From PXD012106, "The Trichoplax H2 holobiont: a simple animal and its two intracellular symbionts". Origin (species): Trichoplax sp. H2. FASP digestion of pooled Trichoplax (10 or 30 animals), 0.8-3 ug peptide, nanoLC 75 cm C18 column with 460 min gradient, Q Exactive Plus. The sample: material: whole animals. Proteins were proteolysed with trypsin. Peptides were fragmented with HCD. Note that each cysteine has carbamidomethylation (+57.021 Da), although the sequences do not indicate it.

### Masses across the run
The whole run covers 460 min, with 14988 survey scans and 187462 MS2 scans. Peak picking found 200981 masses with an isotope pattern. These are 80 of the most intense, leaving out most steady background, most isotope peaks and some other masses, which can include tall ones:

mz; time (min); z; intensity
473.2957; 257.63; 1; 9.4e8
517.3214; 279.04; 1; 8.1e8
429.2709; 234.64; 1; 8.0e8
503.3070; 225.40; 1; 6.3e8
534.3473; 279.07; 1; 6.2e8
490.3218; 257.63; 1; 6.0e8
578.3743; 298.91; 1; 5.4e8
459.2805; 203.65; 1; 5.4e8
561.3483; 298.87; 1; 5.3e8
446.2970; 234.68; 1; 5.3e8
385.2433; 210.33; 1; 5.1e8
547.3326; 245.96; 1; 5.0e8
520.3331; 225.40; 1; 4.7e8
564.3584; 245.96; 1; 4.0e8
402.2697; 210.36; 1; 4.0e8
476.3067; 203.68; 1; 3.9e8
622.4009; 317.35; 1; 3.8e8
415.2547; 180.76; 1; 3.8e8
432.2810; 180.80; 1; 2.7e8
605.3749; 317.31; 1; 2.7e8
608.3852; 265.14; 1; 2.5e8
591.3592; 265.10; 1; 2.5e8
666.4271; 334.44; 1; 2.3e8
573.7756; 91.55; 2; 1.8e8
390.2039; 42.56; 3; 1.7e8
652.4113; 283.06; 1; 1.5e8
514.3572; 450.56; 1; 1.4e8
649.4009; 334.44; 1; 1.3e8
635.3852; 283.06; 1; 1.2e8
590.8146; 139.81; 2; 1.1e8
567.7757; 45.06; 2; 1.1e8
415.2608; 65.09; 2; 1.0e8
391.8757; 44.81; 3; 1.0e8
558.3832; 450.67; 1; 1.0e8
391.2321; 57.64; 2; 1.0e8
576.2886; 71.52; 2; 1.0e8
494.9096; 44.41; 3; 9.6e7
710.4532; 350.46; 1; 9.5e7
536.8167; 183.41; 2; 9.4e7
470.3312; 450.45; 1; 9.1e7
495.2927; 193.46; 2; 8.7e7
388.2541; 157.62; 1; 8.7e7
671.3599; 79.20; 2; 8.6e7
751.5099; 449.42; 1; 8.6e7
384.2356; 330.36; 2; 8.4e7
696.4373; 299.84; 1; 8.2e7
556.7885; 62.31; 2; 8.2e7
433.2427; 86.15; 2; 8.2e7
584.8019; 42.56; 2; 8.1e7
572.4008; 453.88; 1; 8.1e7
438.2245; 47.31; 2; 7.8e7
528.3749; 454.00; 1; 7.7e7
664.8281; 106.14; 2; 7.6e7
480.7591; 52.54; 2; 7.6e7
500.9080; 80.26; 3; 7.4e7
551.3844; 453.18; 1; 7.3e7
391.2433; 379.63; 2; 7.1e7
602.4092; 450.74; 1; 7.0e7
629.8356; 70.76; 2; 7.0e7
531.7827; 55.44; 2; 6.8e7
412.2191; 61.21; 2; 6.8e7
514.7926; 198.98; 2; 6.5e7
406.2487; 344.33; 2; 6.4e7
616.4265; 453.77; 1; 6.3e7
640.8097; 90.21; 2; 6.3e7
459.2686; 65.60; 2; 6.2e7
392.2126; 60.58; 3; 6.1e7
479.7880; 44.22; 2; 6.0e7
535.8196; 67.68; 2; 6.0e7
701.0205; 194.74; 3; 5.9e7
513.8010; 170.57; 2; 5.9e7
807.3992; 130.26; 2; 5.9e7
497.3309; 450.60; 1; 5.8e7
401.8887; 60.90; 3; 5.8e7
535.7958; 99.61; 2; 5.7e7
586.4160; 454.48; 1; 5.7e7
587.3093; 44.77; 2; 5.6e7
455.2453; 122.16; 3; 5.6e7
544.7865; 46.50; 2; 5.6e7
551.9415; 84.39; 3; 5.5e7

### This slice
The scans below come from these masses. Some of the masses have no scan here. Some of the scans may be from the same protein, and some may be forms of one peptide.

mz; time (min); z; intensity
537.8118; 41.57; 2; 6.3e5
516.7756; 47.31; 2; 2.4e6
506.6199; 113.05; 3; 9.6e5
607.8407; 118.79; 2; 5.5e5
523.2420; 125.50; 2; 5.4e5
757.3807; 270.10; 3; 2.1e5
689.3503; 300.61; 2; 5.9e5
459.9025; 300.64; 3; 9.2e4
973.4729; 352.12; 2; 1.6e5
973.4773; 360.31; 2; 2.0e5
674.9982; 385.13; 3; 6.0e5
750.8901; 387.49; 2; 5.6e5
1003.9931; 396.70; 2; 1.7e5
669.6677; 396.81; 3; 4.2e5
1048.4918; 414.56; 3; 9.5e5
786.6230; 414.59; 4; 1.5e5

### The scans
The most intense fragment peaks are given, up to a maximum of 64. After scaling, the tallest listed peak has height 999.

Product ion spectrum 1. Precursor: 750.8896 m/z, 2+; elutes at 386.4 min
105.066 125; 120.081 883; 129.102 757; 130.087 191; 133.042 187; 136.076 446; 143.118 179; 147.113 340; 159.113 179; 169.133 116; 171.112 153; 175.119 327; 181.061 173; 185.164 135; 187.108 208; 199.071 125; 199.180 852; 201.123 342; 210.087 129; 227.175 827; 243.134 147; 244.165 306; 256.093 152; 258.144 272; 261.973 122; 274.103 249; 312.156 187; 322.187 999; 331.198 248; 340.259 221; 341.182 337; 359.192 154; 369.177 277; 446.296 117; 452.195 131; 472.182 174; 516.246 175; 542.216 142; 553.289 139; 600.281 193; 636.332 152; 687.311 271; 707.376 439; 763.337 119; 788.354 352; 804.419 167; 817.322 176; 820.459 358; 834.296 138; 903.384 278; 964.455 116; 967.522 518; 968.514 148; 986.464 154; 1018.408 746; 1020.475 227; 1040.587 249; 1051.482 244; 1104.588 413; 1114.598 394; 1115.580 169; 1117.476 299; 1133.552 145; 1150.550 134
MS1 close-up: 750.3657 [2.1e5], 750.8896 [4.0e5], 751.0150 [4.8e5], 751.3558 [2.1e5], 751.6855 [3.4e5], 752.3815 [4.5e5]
Fragment ions:
ion	m/z
y1 +K	147.113
y2 +P	244.165
y3 +S	331.198
y6 +YAA	636.332
y7 +A	707.376
y8 +I	820.459
y9 +F	967.522
y10 +F	1114.598
b3 +ESG	274.103
y1-H2O	129.102
y1-NH3	130.087
b2-H2O	199.071
b3-H2O	256.093
b4-H2O	369.177
b5-H2O	516.246
int SGL	258.144
Imm-F	120.081
Imm-Y	136.076
Top candidate: ESGLFFIAYAASPK, confident
Protein: Dyp-type peroxidase (TRIADDRAFT_20245, B3RLX2, Trichoplax adhaerens)
Probable second peptide in the scan: YKCPVDISGLVDDTSYDFR, 3+, precursor 750.68. Ions: y1 175.119, y2 322.187, b3 452.195, y4 600.281, y5 687.311, y6 788.354, y7 903.384, y8 1018.408, b9 1020.475, y9 1117.476

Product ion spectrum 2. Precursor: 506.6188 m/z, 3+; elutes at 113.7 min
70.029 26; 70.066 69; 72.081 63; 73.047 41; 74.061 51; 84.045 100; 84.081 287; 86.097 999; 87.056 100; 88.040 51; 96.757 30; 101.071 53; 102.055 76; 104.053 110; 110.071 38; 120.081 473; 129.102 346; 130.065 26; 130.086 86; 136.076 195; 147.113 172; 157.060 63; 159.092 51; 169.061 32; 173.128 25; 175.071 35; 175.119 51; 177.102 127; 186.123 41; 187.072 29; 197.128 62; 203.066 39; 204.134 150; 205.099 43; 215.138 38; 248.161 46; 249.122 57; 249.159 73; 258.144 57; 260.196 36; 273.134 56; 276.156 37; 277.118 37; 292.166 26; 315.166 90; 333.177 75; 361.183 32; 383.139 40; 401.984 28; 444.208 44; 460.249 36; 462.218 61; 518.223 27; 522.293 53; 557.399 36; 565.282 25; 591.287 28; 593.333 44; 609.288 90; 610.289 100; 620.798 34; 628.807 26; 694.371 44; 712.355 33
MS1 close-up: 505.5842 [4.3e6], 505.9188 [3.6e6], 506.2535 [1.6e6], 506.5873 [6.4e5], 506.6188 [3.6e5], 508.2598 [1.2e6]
Fragment ions:
ion	m/z
y1 +K	147.113
y1²⁺	74.061
y2 +L	260.196
y5 +AIL	557.399
y1-H2O	129.102
y1-NH3	130.086
Imm-E-H2O	84.045
Imm-K-NH3	84.081
Imm-L/I	86.097
Imm-N	87.056
Imm-Q	101.071
Imm-E	102.055
Imm-F	120.081
Top candidate: FRQETNNAAILLK, fairly confident
Protein: ADF-H domain-containing protein (TRIADDRAFT_61212, B3SAC4, Trichoplax adhaerens)

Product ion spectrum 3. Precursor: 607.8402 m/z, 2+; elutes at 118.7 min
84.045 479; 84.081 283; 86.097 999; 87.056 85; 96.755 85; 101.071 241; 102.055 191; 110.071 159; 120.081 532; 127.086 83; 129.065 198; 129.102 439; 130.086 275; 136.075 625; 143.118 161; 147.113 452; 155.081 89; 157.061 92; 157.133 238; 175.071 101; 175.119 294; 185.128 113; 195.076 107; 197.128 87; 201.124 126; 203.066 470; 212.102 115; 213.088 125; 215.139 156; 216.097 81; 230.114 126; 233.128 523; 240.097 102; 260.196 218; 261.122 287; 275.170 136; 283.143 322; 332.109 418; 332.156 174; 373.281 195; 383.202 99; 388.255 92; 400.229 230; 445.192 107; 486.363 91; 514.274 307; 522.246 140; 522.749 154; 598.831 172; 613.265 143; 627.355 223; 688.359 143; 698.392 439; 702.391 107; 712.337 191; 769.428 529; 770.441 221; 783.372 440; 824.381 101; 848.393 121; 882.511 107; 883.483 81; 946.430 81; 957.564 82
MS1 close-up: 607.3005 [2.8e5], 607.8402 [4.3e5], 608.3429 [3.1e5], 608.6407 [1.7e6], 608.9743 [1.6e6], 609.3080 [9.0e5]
Fragment ions:
ion	m/z
y1 +K	147.113
y2 +L	260.196
y3 +L	373.281
y4 +I	486.363
y9	957.564
y1-H2O	129.102
y1-NH3	130.086
b2-H2O	240.097
b8-H2O	824.381
a1	101.071
a2	230.114
p-H2O²⁺	598.831
Imm-E-H2O	84.045
Imm-K-NH3	84.081
Imm-L/I	86.097
Imm-N	87.056
Imm-E	102.055
Top candidate: QETNNAAILLK, confident
Protein: ADF-H domain-containing protein (TRIADDRAFT_61212, B3SAC4, Trichoplax adhaerens)
Probable second peptide in the scan: SDELAAINPQR, 2+, precursor 607.31. Ions: y1 175.119, b2 203.066, b3 332.109, y3 400.229, b4 445.192, y4 514.274, y5 627.355, y6 698.392, y7 769.428, y8 882.511

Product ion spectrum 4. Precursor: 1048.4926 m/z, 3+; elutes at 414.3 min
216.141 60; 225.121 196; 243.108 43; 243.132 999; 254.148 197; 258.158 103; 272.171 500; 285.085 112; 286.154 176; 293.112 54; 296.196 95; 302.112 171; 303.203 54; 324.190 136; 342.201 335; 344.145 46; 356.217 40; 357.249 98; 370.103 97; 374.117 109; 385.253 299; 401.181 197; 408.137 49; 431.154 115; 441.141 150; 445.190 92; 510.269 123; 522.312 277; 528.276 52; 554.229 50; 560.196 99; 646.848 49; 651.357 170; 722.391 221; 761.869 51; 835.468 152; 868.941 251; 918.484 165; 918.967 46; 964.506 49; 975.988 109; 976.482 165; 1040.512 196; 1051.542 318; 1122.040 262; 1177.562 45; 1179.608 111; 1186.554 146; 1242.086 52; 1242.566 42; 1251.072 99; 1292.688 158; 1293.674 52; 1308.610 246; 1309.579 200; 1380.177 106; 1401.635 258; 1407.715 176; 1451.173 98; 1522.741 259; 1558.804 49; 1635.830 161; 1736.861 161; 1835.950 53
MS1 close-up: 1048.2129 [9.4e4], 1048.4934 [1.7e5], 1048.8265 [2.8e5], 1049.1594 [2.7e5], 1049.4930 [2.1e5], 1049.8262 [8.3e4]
Fragment ions:
ion	m/z
y2 +PR	272.171
y3 +L	385.253
y4 +H	522.312
y5 +E	651.357
y6 +A	722.391
y7 +L	835.468
y8 +E	964.506
y9 +S	1051.542
y10 +Q	1179.608
y11 +L	1292.688
y11²⁺	646.848
y12 +D	1407.715
y13 +D	1522.741
y13²⁺	761.869
y14 +L	1635.830
y15 +T	1736.861
y15²⁺	868.941
y16 +V	1835.950
y16²⁺	918.484
y17²⁺ +D	975.988
y18²⁺ +E	1040.512
y19²⁺ +Y	1122.040
y20²⁺ +E	1186.554
y21²⁺ +E	1251.072
y22²⁺ +D	1308.610
y23²⁺ +W	1401.635
y24²⁺ +V	1451.173
b2 +EI	243.132
b3 +V	342.201
b4 +W	528.276
y20-H2O²⁺	1177.562
y21-H2O²⁺	1242.086
y21-NH3²⁺	1242.566
b2-H2O	225.121
b3-H2O	324.190
b4-H2O	510.269
int VW-CO	258.158
int VW	286.154
int EY	293.112
int WD	302.112
int EDV	344.145
int DEE	374.117
int VWD	401.181
int YED	408.137
int WDE	431.154
int EDVT	445.190
int WDEE	560.196
y17²⁺ 13C	976.482
Top candidate: EIVWDEEYEDVTLDDLQSELAEHLPR, confident
Protein: ADF-H domain-containing protein (TRIADDRAFT_61212, B3SAC4, Trichoplax adhaerens)

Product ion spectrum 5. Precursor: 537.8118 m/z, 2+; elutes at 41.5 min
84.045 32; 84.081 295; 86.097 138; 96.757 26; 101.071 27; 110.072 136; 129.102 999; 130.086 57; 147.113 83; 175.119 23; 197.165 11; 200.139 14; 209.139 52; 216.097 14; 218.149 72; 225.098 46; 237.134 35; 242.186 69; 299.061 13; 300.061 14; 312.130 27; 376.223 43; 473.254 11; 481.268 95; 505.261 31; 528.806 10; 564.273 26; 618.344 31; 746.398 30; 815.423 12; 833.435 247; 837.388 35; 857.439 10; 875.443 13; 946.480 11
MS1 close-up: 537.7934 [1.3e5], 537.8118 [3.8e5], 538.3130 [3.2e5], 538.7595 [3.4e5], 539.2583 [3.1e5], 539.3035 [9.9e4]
Fragment ions: -
Top candidate: none found

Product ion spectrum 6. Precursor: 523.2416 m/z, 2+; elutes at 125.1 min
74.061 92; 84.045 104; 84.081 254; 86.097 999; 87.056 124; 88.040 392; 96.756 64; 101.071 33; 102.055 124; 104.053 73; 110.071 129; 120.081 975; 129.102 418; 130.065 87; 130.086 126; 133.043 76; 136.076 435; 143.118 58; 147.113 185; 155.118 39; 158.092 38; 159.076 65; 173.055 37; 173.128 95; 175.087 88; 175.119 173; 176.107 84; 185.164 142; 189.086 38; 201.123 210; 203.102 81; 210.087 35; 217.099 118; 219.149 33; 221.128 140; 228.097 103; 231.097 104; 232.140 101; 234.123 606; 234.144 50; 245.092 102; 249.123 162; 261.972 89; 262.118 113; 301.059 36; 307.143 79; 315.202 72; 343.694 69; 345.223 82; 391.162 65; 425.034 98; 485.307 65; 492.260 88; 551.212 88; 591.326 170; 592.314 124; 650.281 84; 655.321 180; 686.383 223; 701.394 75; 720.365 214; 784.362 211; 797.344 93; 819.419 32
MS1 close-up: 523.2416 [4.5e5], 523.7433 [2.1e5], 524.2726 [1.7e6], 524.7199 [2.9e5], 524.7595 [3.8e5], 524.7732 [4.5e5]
Fragment ions:
ion	m/z
y1 +R	175.119
y2 +G	232.140
y3 +L	345.223
y4 +M[Oxidation]	492.260
y5 +Y	655.321
y6 +E	784.362
b2 +NF	262.118
b3 +E	391.162
y1-NH3	158.092
y5-CH4SO	591.326
y6-CH4SO	720.365
b2-NH3	245.092
a1	87.056
a2	234.123
Imm-E-H2O	84.045
Imm-L/I	86.097
Imm-E	102.055
Imm-M	104.053
Imm-F	120.081
Imm-Y	136.076
Top candidate: NFEYM[Oxidation]LGR, confident
Protein: Dyp-type peroxidase (TRIADDRAFT_20245, B3RLX2, Trichoplax adhaerens)

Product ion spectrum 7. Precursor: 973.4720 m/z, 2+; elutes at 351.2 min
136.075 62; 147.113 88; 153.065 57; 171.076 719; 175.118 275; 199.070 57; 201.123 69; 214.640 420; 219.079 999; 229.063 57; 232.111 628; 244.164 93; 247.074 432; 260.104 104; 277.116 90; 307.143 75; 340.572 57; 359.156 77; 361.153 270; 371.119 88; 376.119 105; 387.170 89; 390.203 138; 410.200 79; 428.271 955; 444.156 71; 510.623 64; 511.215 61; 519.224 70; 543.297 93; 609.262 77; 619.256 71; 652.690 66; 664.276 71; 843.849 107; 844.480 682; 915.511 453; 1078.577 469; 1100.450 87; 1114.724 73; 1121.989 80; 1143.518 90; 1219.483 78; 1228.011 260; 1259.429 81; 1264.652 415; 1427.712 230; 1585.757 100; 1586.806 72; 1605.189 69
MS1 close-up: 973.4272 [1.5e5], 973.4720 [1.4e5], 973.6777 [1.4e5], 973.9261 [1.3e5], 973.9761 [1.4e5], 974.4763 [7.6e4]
Fragment ions:
ion	m/z
y1 +K	147.113
y8	844.480
y9 +A	915.511
y10 +Y	1078.577
y11 +W	1264.652
y12 +Y	1427.712
b2 +CV	260.104
b3 +T	361.153
b5 +GT	519.224
y2-NH3	201.123
b6-H2O	664.276
a2	232.111
Imm-Y	136.075
Top candidate: CVTGTYWYAPSLSELAK, confident
Protein: Dyp-type peroxidase (TRIADDRAFT_20245, B3RLX2, Trichoplax adhaerens)

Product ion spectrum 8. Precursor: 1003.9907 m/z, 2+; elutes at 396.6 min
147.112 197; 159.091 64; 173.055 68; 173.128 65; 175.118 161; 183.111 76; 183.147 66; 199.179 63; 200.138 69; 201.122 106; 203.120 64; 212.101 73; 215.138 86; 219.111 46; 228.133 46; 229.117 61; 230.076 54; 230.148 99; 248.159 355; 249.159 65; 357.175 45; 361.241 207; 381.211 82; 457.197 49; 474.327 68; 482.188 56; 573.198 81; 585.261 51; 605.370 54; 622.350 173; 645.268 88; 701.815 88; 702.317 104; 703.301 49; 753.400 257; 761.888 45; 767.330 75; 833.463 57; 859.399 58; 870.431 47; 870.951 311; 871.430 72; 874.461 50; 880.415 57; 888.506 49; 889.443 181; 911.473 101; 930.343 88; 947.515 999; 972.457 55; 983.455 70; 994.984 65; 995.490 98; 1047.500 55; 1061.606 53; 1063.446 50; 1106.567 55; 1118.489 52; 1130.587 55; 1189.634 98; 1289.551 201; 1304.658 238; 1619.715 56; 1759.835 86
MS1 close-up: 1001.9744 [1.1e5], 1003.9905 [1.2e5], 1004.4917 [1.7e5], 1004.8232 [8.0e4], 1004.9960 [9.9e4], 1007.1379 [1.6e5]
Fragment ions:
ion	m/z
y1 +K	147.112
y2 +T	248.159
y3 +L	361.241
y4 +L	474.327
y5 +M	605.370
b9	972.457
b12 +SDD	1289.551
b12²⁺	645.268
b13²⁺ +I	701.815
b14²⁺ +M	767.330
b16 +LL	1759.835
b16²⁺	880.415
y2-H2O	230.148
b16-H2O²⁺	871.430
a2	203.120
p-H2O²⁺	994.984
p-NH3²⁺	995.490
b13²⁺ 13C	702.317
Top candidate: MVGEGRDNLSDDIMLLTK, fairly confident
Protein: Dyp-type peroxidase (TRIADDRAFT_20245, B3RLX2, Trichoplax adhaerens)

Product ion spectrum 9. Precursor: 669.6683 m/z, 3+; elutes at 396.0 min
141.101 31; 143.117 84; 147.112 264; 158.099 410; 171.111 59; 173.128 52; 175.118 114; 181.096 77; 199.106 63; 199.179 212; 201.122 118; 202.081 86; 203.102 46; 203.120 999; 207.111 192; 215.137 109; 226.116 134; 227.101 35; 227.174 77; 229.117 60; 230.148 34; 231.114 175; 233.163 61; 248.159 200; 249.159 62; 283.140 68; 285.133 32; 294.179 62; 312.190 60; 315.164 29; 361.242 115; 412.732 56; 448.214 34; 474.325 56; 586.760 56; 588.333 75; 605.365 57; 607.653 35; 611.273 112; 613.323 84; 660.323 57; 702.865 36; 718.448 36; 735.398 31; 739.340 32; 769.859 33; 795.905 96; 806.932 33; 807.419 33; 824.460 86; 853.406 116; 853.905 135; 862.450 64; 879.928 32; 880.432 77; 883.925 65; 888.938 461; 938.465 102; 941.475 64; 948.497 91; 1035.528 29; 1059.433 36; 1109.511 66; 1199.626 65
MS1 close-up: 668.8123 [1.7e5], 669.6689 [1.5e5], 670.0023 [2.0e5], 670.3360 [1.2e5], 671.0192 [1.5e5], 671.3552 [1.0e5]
The same neutral mass as scan 8, in a different charge state. Recurring here: that scan's y1, y2, y3, y4 and y5.
Fragment ions:
ion	m/z
y1 +K	147.112
y2 +T	248.159
y3 +L	361.242
y4 +L	474.325
y5 +M	605.365
y6 +I	718.448
y8 +DD	948.497
y9 +S	1035.528
y14²⁺	795.905
y16²⁺ +GE	888.938
y17²⁺ +V	938.465
b2 +MV	231.114
y2-H2O	230.148
y5-NH3	588.333
y5-H2O²⁺	294.179
y16-H2O²⁺	879.928
a2	203.120
int LS-CO	173.128
int LL-CO	199.179
int LS	201.122
int LT	215.137
int LL	227.174
int DI	229.117
int NLS	315.164
Top candidate: MVGEGRDNLSDDIMLLTK, confident
Protein: Dyp-type peroxidase (TRIADDRAFT_20245, B3RLX2, Trichoplax adhaerens)

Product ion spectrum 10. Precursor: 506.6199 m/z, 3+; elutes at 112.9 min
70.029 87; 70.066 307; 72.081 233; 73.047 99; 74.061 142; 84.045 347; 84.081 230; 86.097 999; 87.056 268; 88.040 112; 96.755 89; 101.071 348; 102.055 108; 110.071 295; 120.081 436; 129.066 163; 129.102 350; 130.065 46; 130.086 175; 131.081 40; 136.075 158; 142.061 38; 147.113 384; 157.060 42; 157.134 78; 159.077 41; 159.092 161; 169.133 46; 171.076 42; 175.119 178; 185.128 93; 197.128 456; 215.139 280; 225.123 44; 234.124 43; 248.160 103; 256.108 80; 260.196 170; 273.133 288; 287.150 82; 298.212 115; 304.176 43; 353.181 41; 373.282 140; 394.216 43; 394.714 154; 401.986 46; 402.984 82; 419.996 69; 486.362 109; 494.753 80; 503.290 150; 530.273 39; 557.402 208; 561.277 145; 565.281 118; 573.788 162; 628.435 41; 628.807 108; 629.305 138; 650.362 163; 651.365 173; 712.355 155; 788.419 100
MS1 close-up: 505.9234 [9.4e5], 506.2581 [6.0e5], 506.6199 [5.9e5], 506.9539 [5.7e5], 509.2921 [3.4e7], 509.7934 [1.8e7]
The same precursor as scan 2. The peaks in common include scan 2's y1, y1²⁺, y2 and y5.
Fragment ions:
ion	m/z
y1 +K	147.113
y1²⁺	74.061
y2 +L	260.196
y3 +L	373.282
y4 +I	486.362
y5 +A	557.402
y6 +A	628.435
b2 +FR	304.176
b4 +QE	561.277
y1-H2O	129.102
y1-NH3	130.086
b2-NH3	287.150
int AIL	298.212
Imm-E-H2O	84.045
Imm-K-NH3	84.081
Imm-L/I	86.097
Imm-N	87.056
Imm-Q	101.071
Imm-E	102.055
Imm-F	120.081
Top candidate: FRQETNNAAILLK, confident
Protein: ADF-H domain-containing protein (TRIADDRAFT_61212, B3SAC4, Trichoplax adhaerens)

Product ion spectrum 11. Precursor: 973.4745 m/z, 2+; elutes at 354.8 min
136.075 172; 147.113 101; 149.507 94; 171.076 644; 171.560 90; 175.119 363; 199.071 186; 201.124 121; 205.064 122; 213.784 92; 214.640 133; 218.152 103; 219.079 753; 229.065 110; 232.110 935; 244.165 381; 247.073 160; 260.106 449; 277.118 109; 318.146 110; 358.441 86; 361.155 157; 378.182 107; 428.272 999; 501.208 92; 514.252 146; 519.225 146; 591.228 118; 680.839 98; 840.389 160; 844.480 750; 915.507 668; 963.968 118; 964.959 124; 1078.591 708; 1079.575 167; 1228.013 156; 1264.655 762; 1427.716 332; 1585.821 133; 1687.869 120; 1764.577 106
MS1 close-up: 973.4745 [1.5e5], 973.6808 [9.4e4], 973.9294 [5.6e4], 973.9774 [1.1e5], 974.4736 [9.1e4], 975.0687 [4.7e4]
Same precursor as scan 7, but 4 min later. Recurring here: that scan's b3, b5, y1, y8, y9, y10, y11 and y12.
Fragment ions:
ion	m/z
y1 +K	147.113
y2 +A	218.152
y8	844.480
y9 +A	915.507
y10 +Y	1078.591
y11 +W	1264.655
y12 +Y	1427.716
y14 +GT	1585.821
b2 +CV	260.106
b3 +T	361.155
b5 +GT	519.225
y2-NH3	201.124
b5-H2O	501.208
a2	232.110
p-NH3²⁺	964.959
int PSLSE	514.252
Imm-Y	136.075
Top candidate: CVTGTYWYAPSLSELAK, confident
Protein: Dyp-type peroxidase (TRIADDRAFT_20245, B3RLX2, Trichoplax adhaerens)

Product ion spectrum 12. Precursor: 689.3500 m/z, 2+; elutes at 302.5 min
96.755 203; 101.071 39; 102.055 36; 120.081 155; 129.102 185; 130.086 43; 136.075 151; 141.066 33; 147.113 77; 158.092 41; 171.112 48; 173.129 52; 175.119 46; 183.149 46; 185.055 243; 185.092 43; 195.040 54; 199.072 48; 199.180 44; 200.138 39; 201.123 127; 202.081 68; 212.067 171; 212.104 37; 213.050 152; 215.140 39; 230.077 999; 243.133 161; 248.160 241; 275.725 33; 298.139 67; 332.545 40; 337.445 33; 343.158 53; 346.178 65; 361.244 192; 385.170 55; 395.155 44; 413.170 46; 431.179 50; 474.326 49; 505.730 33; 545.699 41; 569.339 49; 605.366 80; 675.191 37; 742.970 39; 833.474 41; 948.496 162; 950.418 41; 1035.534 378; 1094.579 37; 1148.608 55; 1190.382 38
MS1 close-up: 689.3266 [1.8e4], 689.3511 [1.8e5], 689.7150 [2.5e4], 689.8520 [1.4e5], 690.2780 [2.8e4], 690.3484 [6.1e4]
Relative to scan 8, the neutral mass is about 629.28 Da lighter. The peaks in common include that scan's y1, y2, y3, y4 and y5.
Fragment ions:
ion	m/z
y1 +K	147.113
y2 +T	248.160
y3 +L	361.244
y4 +L	474.326
y5 +M	605.366
y7 +DI	833.474
y8 +D	948.496
y9 +S	1035.534
y10 +L	1148.608
b2 +DN	230.077
b3 +L	343.158
y1-H2O	129.102
y1-NH3	130.086
b2-H2O	212.067
b2-NH3	213.050
b4-NH3	413.170
a2	202.081
int LS-CO	173.129
int LS	201.123
int LT	215.140
Top candidate: DNLSDDIMLLTK, confident
Protein: Dyp-type peroxidase (TRIADDRAFT_20245, B3RLX2, Trichoplax adhaerens)

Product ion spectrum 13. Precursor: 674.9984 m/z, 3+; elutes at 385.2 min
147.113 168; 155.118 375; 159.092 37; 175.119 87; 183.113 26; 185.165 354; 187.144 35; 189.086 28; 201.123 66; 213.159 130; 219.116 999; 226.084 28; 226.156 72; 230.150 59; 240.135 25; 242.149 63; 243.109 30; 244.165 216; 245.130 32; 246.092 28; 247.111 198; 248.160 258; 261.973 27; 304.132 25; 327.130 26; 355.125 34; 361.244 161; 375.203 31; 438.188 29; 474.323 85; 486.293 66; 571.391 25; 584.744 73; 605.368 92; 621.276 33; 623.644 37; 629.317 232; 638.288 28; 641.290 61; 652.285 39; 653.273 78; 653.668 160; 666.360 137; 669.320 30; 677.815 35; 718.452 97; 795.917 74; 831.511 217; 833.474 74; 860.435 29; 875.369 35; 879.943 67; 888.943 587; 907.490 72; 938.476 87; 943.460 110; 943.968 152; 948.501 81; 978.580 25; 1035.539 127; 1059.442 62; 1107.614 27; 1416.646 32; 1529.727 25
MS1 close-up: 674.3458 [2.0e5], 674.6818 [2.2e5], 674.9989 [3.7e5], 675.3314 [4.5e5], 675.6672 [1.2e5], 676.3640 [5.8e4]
Against scan 9, the neutral mass is about 15.99 Da heavier. The peaks in common include that scan's y4, y5, y6, y8, y9, y14²⁺, y16²⁺ and y17²⁺. Shifted by that mass: that scan's b2 to 247.111.
Fragment ions:
ion	m/z
y1 +K	147.113
y2 +T	248.160
y3 +L	361.244
y4 +L	474.323
y5 +M	605.368
y6 +I	718.452
y7 +D	833.474
y8 +D	948.501
y9 +S	1035.539
y14²⁺	795.917
y15²⁺ +E	860.435
y16²⁺ +G	888.943
y17²⁺ +V	938.476
b2 +M[Oxidation]V	247.111
b3 +G	304.132
b8	875.369
b8²⁺	438.188
b12²⁺	653.273
y2-H2O	230.150
y16-H2O²⁺	879.943
b2-CH4SO	183.113
b3-CH4SO	240.135
a2	219.116
p-CH4SO³⁺	653.668
p-NH3³⁺	669.320
int LS	201.123
int IM	245.130
Top candidate: M[Oxidation]VGEGRDNLSDDIMLLTK, confident
Protein: Dyp-type peroxidase (TRIADDRAFT_20245, B3RLX2, Trichoplax adhaerens)

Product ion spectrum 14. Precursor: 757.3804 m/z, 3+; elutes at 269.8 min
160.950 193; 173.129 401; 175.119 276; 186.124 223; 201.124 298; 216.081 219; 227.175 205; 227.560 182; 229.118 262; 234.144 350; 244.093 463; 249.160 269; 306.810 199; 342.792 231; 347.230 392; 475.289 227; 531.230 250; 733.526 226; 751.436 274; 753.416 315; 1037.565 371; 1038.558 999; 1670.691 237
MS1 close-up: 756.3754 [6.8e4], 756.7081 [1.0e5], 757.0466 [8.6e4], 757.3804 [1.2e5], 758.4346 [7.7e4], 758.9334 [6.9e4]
Fragment ions: -
Top candidate: no reliable match

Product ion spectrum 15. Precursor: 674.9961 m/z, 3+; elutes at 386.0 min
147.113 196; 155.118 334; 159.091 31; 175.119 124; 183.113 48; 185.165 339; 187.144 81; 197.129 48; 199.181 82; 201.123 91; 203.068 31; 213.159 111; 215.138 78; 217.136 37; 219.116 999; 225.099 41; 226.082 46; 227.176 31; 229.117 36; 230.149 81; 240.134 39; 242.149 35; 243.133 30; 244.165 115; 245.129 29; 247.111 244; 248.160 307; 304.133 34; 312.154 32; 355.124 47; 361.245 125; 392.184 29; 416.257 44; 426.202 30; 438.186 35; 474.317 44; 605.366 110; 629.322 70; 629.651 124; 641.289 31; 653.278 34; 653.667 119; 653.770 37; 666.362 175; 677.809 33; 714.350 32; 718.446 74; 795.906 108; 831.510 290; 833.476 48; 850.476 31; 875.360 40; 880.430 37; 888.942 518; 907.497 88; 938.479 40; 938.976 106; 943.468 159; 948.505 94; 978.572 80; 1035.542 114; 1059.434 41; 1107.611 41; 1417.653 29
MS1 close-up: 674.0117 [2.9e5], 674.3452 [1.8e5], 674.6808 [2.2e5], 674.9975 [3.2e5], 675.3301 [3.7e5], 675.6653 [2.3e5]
Same precursor as scan 13. Recurring here: scan 13's y5, y6, y7, y8, y9, y14²⁺, y16²⁺ and y17²⁺.
Fragment ions:
ion	m/z
y1 +K	147.113
y2 +T	248.160
y3 +L	361.245
y5 +ML	605.366
y6 +I	718.446
y7 +D	833.476
y8 +D	948.505
y9 +S	1035.542
y14²⁺	795.906
y16²⁺ +GE	888.942
y17²⁺ +V	938.479
b2 +M[Oxidation]V	247.111
b3 +G	304.133
b8	875.360
b8²⁺	438.186
b12²⁺	653.278
y2-H2O	230.149
y16-NH3²⁺	880.430
b2-CH4SO	183.113
b3-CH4SO	240.134
a2	219.116
p-CH4SO³⁺	653.667
int LT-CO	187.144
int LT-H2O	197.129
int LL-CO	199.181
int LS	201.123
int SD	203.068
int LT	215.138
int LL	227.176
int DI	229.117
Top candidate: M[Oxidation]VGEGRDNLSDDIMLLTK, confident
Protein: Dyp-type peroxidase (TRIADDRAFT_20245, B3RLX2, Trichoplax adhaerens)

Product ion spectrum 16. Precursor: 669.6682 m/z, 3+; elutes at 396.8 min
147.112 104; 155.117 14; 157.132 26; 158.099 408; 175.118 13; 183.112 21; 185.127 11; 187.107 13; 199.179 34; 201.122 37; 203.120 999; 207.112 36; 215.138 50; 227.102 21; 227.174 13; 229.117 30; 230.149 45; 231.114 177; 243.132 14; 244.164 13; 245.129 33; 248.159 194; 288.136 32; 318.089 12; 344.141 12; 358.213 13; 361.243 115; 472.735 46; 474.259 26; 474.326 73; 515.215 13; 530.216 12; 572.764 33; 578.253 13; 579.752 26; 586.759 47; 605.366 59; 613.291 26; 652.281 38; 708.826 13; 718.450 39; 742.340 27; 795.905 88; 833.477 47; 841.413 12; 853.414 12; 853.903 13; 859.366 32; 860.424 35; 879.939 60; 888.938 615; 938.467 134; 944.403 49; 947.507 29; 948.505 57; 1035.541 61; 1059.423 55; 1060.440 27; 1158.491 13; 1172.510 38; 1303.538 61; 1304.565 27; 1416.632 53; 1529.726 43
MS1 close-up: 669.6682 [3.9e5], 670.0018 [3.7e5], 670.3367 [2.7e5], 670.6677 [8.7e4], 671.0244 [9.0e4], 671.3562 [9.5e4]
Same precursor as scan 9. Recurring here: scan 9's y4, y5, y6, y8, y9, y14²⁺, y16²⁺ and y17²⁺.
Fragment ions:
ion	m/z
y1 +K	147.112
y2 +T	248.159
y3 +L	361.243
y4 +L	474.326
y5 +M	605.366
y6 +I	718.450
y7 +D	833.477
y8 +D	948.505
y9 +S	1035.541
y14²⁺	795.905
y15²⁺ +E	860.424
y16²⁺ +G	888.938
y17²⁺ +V	938.467
b2 +MV	231.114
b3 +G	288.136
b8	859.366
y2-H2O	230.149
y16-H2O²⁺	879.939
a2	203.120
int LS-H2O	183.112
int LL-CO	199.179
int LS	201.122
int LT	215.138
int LL	227.174
int DI	229.117
int IM	245.129
int SDD	318.089
int DDI	344.141
int IML	358.213
Top candidate: MVGEGRDNLSDDIMLLTK, confident
Protein: Dyp-type peroxidase (TRIADDRAFT_20245, B3RLX2, Trichoplax adhaerens)

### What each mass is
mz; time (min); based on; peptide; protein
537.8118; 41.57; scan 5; unassigned; -
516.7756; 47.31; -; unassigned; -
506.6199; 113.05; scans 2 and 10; FRQETNNAAILLK; ADF-H domain-containing protein (B3SAC4)
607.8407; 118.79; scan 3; QETNNAAILLK; ADF-H domain-containing protein (B3SAC4)
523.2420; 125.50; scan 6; NFEYM[Oxidation]LGR; Dyp-type peroxidase (B3RLX2)
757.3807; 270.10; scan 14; unassigned; -
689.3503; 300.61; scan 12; DNLSDDIMLLTK; Dyp-type peroxidase (B3RLX2)
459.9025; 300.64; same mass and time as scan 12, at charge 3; DNLSDDIMLLTK; Dyp-type peroxidase (B3RLX2)
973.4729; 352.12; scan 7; CVTGTYWYAPSLSELAK; Dyp-type peroxidase (B3RLX2)
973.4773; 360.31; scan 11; CVTGTYWYAPSLSELAK; Dyp-type peroxidase (B3RLX2)
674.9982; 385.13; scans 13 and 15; M[Oxidation]VGEGRDNLSDDIMLLTK; Dyp-type peroxidase (B3RLX2)
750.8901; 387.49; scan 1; ESGLFFIAYAASPK; Dyp-type peroxidase (B3RLX2)
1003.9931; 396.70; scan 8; MVGEGRDNLSDDIMLLTK; Dyp-type peroxidase (B3RLX2)
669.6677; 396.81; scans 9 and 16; MVGEGRDNLSDDIMLLTK; Dyp-type peroxidase (B3RLX2)
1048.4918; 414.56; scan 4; EIVWDEEYEDVTLDDLQSELAEHLPR; ADF-H domain-containing protein (B3SAC4)
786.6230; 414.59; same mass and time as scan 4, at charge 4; EIVWDEEYEDVTLDDLQSELAEHLPR; ADF-H domain-containing protein (B3SAC4)

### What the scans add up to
- Scans 1, 6, 7, 8, 9, 11, 12, 13, 15 and 16: 5 peptides of Dyp-type peroxidase (TRIADDRAFT_20245, B3RLX2, Trichoplax adhaerens). These scans cover residues 240-296 of its 298 residues.
- Scans 2, 3, 4 and 10: 3 peptides of ADF-H domain-containing protein (TRIADDRAFT_61212, B3SAC4, Trichoplax adhaerens). These scans cover residues 89-101 and 108-133 of its 208 residues.